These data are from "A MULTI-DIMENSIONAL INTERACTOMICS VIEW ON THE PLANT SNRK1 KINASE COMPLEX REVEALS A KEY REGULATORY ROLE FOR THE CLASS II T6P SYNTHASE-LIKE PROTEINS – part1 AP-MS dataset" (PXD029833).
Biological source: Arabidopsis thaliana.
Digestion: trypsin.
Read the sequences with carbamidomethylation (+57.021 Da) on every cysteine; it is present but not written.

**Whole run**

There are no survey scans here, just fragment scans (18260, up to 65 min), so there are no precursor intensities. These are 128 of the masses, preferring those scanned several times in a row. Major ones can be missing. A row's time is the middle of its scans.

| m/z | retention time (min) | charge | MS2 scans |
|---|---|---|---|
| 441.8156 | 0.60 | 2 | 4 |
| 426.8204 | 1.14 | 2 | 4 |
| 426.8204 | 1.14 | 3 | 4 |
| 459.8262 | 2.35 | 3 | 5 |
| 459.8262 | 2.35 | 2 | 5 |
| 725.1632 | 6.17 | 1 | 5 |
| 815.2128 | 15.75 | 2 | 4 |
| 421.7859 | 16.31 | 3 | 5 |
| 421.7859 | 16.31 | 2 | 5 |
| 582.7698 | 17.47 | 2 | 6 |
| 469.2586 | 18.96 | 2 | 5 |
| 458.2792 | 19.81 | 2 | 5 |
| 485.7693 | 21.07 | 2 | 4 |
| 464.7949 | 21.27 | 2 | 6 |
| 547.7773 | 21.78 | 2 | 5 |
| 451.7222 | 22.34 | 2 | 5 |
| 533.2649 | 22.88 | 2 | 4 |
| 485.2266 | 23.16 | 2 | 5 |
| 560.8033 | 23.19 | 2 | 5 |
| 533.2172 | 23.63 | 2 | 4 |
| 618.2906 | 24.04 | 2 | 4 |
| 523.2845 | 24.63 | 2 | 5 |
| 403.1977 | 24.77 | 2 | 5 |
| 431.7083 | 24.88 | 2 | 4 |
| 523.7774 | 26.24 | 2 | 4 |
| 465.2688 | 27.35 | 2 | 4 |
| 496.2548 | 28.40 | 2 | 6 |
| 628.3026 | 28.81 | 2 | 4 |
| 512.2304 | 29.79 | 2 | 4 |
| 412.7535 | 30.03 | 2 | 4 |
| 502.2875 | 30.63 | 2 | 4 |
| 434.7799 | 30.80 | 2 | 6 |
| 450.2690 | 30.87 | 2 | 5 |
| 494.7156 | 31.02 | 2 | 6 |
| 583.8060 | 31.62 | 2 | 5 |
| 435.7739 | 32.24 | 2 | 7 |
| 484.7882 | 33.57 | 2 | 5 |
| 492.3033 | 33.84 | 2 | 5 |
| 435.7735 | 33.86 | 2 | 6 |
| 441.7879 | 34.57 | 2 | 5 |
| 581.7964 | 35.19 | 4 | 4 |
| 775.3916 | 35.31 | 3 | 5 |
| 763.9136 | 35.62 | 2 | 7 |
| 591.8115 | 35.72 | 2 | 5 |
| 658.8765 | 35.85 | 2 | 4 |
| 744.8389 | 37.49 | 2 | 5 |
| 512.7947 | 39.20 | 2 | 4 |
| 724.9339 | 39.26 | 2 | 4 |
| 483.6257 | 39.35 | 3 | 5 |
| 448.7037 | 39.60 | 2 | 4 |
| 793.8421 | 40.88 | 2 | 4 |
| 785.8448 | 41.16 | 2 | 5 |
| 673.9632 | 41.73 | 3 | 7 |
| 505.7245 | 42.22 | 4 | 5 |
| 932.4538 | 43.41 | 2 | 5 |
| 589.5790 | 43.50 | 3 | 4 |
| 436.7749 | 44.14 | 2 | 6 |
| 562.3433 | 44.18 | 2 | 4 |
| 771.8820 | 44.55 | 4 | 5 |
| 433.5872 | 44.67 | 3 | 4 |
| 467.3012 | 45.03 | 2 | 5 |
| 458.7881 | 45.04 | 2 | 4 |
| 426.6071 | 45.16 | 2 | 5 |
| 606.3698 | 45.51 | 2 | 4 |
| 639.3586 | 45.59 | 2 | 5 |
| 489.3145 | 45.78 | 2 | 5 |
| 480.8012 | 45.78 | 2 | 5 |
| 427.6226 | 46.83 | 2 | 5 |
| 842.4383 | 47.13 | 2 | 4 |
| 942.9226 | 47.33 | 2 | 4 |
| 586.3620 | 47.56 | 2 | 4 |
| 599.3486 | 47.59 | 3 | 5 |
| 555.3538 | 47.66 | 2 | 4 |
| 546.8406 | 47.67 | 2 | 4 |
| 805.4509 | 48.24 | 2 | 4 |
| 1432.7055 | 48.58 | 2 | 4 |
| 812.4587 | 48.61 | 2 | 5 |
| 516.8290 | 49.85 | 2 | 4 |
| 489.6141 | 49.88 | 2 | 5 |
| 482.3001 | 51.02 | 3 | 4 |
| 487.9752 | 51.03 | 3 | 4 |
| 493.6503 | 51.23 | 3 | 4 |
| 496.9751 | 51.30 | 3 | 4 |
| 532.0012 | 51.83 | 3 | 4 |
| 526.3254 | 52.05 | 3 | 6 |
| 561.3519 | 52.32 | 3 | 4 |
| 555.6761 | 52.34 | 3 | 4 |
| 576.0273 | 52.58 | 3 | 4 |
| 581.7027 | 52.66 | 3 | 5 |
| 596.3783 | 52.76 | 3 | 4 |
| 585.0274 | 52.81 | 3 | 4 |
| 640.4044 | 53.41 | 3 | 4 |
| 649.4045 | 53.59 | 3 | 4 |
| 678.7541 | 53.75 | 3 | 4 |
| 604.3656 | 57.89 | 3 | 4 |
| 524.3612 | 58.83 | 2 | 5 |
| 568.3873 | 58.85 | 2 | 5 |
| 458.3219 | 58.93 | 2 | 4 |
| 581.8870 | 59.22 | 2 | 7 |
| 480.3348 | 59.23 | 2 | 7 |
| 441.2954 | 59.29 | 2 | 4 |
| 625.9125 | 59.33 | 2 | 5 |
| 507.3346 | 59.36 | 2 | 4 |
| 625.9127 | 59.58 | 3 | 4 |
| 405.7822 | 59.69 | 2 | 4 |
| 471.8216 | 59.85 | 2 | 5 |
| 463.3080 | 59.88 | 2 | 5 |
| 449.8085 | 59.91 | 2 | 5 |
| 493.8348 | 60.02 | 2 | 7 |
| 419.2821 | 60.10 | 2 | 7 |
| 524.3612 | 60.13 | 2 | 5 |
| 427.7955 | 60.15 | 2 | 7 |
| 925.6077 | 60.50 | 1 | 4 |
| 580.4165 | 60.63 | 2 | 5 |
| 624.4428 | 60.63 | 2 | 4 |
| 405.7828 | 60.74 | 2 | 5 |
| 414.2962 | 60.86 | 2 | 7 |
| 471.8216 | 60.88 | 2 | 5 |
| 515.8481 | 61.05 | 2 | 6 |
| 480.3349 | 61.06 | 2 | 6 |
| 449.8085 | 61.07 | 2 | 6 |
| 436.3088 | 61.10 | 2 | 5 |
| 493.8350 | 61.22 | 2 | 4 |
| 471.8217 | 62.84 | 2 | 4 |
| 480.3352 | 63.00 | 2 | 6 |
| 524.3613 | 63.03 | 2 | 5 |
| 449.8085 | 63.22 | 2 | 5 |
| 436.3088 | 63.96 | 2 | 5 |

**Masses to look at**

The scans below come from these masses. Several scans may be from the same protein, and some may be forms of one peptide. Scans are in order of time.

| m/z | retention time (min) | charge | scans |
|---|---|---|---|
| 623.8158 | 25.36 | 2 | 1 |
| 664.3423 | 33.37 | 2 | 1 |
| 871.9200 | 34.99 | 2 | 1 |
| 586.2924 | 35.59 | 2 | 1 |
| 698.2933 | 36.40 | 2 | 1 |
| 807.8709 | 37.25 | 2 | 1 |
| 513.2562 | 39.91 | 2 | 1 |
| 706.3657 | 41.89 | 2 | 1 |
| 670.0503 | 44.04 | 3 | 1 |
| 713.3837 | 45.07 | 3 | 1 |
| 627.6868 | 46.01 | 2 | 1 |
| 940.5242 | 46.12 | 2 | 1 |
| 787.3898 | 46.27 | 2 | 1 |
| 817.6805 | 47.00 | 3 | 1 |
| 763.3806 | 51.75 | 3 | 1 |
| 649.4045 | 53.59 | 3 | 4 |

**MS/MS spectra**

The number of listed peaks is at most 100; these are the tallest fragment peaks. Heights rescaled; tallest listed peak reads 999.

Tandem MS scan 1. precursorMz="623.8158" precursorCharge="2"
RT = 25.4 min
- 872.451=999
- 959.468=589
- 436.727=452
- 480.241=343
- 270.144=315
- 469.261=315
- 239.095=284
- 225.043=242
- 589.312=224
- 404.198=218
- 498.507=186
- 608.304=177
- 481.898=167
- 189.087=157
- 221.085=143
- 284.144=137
Peptide call: TSVSPWGKPCK (confidence 99%)
Source protein: Large ribosomal subunit protein uL2my, C-terminal part (RPL2-C, Q8VZU4)
Peak assignments: b2 = 189.09; b3-H2O = 270.14; y3 = 404.20; y7++ = 436.73; y8++ = 480.24; y5 = 589.31; y7 = 872.45; y8 = 959.47

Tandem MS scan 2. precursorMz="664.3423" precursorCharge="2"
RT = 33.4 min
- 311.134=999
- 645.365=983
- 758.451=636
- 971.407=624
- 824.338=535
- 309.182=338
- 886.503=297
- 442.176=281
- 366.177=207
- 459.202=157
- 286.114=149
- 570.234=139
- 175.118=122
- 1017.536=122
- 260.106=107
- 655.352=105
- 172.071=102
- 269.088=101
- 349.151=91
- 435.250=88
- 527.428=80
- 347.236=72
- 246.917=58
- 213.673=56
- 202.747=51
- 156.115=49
Peptide call: (pyro)-QAQMQIGGDIKR (confidence 90%)
Source protein: DEAD-box ATP-dependent RNA helicase 13 (RH13, Q93Y39)
Peak assignments: y1 = 175.12; internal QM = 260.11; b3 = 311.13; y8-NH3++ = 435.25; b4 = 442.18; internal AQMQ = 459.20; b5 = 570.23; y6 = 645.37; y7 = 758.45; y8 = 886.50; y9 = 1017.54

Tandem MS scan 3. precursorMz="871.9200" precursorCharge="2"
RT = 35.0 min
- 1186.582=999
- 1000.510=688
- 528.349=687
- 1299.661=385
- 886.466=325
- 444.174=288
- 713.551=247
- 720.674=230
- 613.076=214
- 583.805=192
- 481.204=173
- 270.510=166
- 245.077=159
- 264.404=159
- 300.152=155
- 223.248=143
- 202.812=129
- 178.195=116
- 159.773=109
Peptide call: AGAEDLWNENDGPVKK (confidence 90%)
Source protein: ATP-dependent RNA helicase (C24_LOCUS5143, A0A5S9WRL9)
Peak assignments: internal ED = 245.08; b5 = 444.17; y5 = 528.35; y8 = 886.47; y9 = 1000.51; y10 = 1186.58; y11 = 1299.66

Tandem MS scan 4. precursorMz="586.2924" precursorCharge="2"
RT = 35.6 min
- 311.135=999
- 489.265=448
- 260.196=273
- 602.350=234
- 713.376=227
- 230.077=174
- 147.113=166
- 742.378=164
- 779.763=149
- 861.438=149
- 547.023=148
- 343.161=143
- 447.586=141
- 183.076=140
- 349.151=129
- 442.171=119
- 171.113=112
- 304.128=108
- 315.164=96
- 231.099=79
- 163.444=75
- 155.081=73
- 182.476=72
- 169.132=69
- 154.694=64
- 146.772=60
Against scan 2, this peptide measures about 156.10 Da lighter. The peaks in common include scan 2's b3 and b4. Moved by the same mass: that scan's y6 to 489.27 (y5 here), y7 to 602.35 (y6 here).
Peptide call: (pyro)-QAQMQIGGDIK (confidence 99%)
Source protein: DEAD-box ATP-dependent RNA helicase 13 (RH13, Q93Y39)
Peak assignments: y1 = 147.11; a2 = 155.08; internal IG = 171.11; b2 = 183.08; internal GGD = 230.08; y2 = 260.20; b3 = 311.14; internal IGGD = 343.16; b4 = 442.17; y5 = 489.27; y6 = 602.35; y7-NH3 = 713.38

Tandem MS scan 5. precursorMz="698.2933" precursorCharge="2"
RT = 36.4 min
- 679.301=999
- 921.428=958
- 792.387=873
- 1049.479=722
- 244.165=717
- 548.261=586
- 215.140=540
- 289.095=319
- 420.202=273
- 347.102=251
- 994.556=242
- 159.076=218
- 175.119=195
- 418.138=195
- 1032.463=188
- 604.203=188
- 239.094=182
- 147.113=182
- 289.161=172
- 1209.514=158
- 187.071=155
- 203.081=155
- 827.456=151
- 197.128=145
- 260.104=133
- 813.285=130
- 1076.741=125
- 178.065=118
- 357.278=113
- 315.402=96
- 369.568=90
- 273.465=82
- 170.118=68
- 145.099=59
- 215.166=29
Peptide call: DACQELMQMNR (confidence 99%)
Source protein: hypothetical protein (AXX17_At2g25620, A0A178VLX5)
Peak assignments: a2 = 159.08; y1 = 175.12; b2 = 187.07; internal MQ = 260.10; internal CQ = 289.10; y2 = 289.16; b3 = 347.10; internal CQE = 418.14; y3 = 420.20; y4 = 548.26; b5 = 604.20; y5 = 679.30; y6 = 792.39; y7 = 921.43; y8-NH3 = 1032.46; y8 = 1049.48; y9 = 1209.51

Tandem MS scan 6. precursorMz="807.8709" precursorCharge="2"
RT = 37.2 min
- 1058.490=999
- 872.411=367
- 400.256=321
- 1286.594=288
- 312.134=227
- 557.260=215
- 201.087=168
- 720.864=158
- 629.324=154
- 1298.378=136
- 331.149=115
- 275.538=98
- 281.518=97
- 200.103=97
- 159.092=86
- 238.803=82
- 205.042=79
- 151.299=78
Compared with scan 3, this peptide measures about 128.10 Da lighter. Shifted by that mass: that scan's y5 to 400.26 (y4 here), y9 to 872.41 (y8 here), y10 to 1058.49 (y9 here).
Peptide call: AGAEDLWNENDGPVK (confidence 90%)
Source protein: ATP-dependent RNA helicase (C24_LOCUS5143, A0A5S9WRL9)
Peak assignments: imm. W = 159.09; b3 = 200.10; internal AE = 201.09; y4 = 400.26; b6 = 557.26; y6 = 629.32; y8 = 872.41; y9 = 1058.49; y11 = 1286.59

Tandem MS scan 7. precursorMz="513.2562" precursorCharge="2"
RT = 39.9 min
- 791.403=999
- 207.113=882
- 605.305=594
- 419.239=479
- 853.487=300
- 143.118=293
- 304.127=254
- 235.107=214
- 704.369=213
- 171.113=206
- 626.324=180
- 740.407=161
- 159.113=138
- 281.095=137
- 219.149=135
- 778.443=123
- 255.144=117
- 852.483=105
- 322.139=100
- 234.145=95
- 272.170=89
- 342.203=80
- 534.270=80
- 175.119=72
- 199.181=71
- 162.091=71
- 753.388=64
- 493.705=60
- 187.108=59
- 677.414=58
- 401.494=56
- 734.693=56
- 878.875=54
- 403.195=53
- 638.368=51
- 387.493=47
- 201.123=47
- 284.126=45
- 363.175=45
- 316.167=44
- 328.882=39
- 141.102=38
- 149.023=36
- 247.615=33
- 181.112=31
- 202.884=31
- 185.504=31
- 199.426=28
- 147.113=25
Peptide call: SFSVADFPR (confidence 99%)
Source protein: Protein OXIDATIVE STRESS 3 LIKE 1 (O3L1, Q9C593)
Peak assignments: internal VA-CO = 143.12; internal SV-CO = 159.11; internal VA = 171.11; y1 = 175.12; internal SV = 187.11; a2 = 207.11; b2 = 235.11; y2-NH3 = 255.14; y2 = 272.17; b3-H2O = 304.13; b3 = 322.14; b4-H2O = 403.20; y3 = 419.24; y4 = 534.27; y5 = 605.31; y6 = 704.37; y7 = 791.40

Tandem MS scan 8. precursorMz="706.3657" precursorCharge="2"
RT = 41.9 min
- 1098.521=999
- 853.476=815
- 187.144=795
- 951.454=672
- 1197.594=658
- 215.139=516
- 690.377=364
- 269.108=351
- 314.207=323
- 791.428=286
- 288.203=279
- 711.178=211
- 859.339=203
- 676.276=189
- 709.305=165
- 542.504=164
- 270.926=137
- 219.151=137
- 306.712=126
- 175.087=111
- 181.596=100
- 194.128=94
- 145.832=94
Peptide call: TIVFCTSVTDLR (confidence 99%)
Source protein: DEAD-box ATP-dependent RNA helicase 13 (RH13, Q93Y39)
Peak assignments: a2 = 187.14; b2 = 215.14; y2 = 288.20; b3 = 314.21; y6 = 690.38; y7 = 791.43; y8 = 951.45; y9 = 1098.52; y10 = 1197.59

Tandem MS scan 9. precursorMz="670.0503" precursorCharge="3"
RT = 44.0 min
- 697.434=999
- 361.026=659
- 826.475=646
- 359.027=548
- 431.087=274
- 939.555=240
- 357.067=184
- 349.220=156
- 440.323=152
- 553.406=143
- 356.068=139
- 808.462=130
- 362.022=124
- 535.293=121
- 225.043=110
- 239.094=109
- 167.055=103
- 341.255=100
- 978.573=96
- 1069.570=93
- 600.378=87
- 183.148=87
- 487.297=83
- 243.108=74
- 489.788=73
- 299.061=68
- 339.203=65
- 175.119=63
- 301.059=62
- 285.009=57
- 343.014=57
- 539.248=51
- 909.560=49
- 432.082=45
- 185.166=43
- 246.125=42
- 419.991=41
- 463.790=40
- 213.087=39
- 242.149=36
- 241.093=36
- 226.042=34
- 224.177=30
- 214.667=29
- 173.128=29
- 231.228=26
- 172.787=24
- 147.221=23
Peptide call: KLVVINQNCIEPLQALR (confidence 99%)
Source protein: DEAD-box ATP-dependent RNA helicase 13 (RH13, Q93Y39)
Peak assignments: y1 = 175.12; b2-H2O = 224.18; internal LQ = 242.15; internal NQ = 243.11; internal PLQ = 339.20; b3 = 341.26; y6++ = 349.22; b4 = 440.32; y4 = 487.30; b9++ = 535.29; b5 = 553.41; y5 = 600.38; y6 = 697.43; y7-H2O = 808.46; y7 = 826.48; b8 = 909.56; y8 = 939.56; b9 = 1069.57

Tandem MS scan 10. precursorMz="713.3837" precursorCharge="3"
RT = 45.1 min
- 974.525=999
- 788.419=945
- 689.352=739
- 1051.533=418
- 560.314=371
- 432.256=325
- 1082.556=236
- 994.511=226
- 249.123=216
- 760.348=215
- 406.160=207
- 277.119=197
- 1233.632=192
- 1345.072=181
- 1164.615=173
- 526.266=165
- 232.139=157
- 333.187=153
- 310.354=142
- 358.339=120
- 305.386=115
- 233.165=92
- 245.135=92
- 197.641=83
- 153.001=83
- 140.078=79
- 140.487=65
Peptide call: LMLAHAASAQGISVVEQVTGR (confidence 99%)
Source protein: Dihydrolipoyl dehydrogenase 2, chloroplastic (LPD2, F4JLP5)
Peak assignments: y2 = 232.14; b2 = 245.14; y3 = 333.19; y4 = 432.26; b11++ = 526.27; y5 = 560.31; y6 = 689.35; y7 = 788.42; y9 = 974.53; b10 = 994.51; b11 = 1051.53; b12 = 1164.62; b13-H2O = 1233.63

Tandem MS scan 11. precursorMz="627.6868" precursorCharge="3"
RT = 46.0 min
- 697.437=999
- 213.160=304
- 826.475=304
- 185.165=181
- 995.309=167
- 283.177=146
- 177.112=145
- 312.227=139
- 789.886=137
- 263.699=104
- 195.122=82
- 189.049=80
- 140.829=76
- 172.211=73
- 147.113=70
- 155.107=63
Peptide call: LVVINQNCIEPLQALR via the M+1 peak (confidence 90%)
Source protein: DEAD-box ATP-dependent RNA helicase 13 (RH13, Q93Y39)
Peak assignments: a2 = 185.17; b2 = 213.16; b3 = 312.23; y6 = 697.44; y7 = 826.48

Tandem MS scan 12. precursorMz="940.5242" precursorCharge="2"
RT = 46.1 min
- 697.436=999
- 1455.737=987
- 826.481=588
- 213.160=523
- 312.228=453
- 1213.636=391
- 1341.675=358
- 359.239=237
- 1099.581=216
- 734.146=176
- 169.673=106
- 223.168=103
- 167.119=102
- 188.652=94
Against scan 9, this peptide measures about 128.10 Da lighter. The peaks in common include that scan's y6 and y7. Shifted by that mass: that scan's b3 to 213.16 (b2 here), b4 to 312.23 (b3 here).
Peptide call: LVVINQNCIEPLQALR (confidence 99%)
Source protein: DEAD-box ATP-dependent RNA helicase 13 (RH13, Q93Y39)
Peak assignments: b2 = 213.16; b3 = 312.23; y3 = 359.24; y6 = 697.44; y7 = 826.48; y9 = 1099.58; y10 = 1213.64; y12 = 1455.74

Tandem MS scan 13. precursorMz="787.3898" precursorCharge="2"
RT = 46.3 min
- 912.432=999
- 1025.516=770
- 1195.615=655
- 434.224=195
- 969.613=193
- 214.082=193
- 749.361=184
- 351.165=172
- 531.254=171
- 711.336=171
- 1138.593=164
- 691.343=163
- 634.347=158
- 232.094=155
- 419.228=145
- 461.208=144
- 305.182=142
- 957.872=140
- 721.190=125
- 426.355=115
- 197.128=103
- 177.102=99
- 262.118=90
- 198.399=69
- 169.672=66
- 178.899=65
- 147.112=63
Peptide call: SSGFGLIYDTVESAK (confidence 99%)
Source protein: Small ribosomal subunit protein eS24z (RPS24A, Q9SS17)
Peak assignments: y1 = 147.11; b3-H2O = 214.08; b3 = 232.09; internal GFG = 262.12; y3 = 305.18; y4 = 434.22; b6-H2O = 531.25; y6 = 634.35; y13-H2O++ = 691.34; y7 = 749.36; y8 = 912.43; y9 = 1025.52; y10 = 1138.59; y11 = 1195.62

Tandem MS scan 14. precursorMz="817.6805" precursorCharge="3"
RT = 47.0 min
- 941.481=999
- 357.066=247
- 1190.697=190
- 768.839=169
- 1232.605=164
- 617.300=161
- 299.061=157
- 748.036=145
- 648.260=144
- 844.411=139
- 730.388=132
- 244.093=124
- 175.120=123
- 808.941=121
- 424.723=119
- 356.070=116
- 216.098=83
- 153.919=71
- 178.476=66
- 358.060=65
Peptide call: none found

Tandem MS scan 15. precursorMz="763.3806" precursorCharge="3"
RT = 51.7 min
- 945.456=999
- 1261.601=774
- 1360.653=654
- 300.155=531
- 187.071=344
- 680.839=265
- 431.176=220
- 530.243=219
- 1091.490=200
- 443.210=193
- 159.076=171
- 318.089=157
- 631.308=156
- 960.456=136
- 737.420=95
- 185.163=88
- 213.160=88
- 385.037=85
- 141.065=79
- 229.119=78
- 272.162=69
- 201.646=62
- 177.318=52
Peptide call: GELVSDDLVVGIMDEAMNRPK (confidence 90%)
Source protein: Adenylate kinase 3 (ADK2, Q9FK35)
Peak assignments: a2 = 159.08; internal LV-CO = 185.16; b2 = 187.07; internal LV = 213.16; internal DL = 229.12; a3 = 272.16; b3 = 300.16; internal SDDL = 431.18; internal DDLV = 443.21; y11++ = 631.31; y12++ = 680.84; y17++ = 945.46; y8 = 960.46; y9 = 1091.49; y11 = 1261.60

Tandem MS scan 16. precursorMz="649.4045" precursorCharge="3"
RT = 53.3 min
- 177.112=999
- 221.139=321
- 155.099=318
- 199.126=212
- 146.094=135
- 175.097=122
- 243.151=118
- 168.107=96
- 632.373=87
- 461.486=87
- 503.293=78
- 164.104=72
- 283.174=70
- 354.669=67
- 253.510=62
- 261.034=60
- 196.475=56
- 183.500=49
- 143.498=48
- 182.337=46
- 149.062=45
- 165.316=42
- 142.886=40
Peptide call: not identified

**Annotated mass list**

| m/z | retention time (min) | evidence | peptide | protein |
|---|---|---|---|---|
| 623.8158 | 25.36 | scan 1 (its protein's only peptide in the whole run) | TSVSPWGKPCK | RPL2-C (rests on one peptide) |
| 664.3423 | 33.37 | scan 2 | (pyro)-QAQMQIGGDIKR | RH13 |
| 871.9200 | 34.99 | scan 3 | AGAEDLWNENDGPVKK | ATP-dependent RNA helicase (A0A5S9WRL9) |
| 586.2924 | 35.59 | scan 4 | (pyro)-QAQMQIGGDIK | RH13 |
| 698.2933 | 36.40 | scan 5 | DACQELMQMNR | hypothetical protein (A0A178VLX5) |
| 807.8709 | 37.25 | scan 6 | AGAEDLWNENDGPVK | ATP-dependent RNA helicase (A0A5S9WRL9) |
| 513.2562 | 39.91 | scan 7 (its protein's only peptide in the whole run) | SFSVADFPR | O3L1 (rests on one peptide) |
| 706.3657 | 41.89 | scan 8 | TIVFCTSVTDLR | RH13 |
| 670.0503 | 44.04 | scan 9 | KLVVINQNCIEPLQALR | RH13 |
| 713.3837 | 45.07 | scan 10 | LMLAHAASAQGISVVEQVTGR | LPD2 |
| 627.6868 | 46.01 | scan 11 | LVVINQNCIEPLQALR via the M+1 peak | RH13 |
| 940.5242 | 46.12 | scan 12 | LVVINQNCIEPLQALR | RH13 |
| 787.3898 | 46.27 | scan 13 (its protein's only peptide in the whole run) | SSGFGLIYDTVESAK | RPS24A (rests on one peptide) |
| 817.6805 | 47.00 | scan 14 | unknown | - |
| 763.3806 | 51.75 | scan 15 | GELVSDDLVVGIMDEAMNRPK | ADK2 |
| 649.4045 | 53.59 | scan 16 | probably a PEG-type polymer or detergent, one of a series 44.026 Da apart in neutral mass | - |

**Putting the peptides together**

- Scans 2, 4, 8, 9, 11 and 12: 5 peptides of DEAD-box ATP-dependent RNA helicase 13 (RH13, Q93Y39). These scans cover residues 505-516, 746-757 and 759-775 of its 826 residues.
- Scans 3 and 6: 2 peptides of ATP-dependent RNA helicase (C24_LOCUS5143, A0A5S9WRL9). These scans cover residues 113-128 of its 798 residues.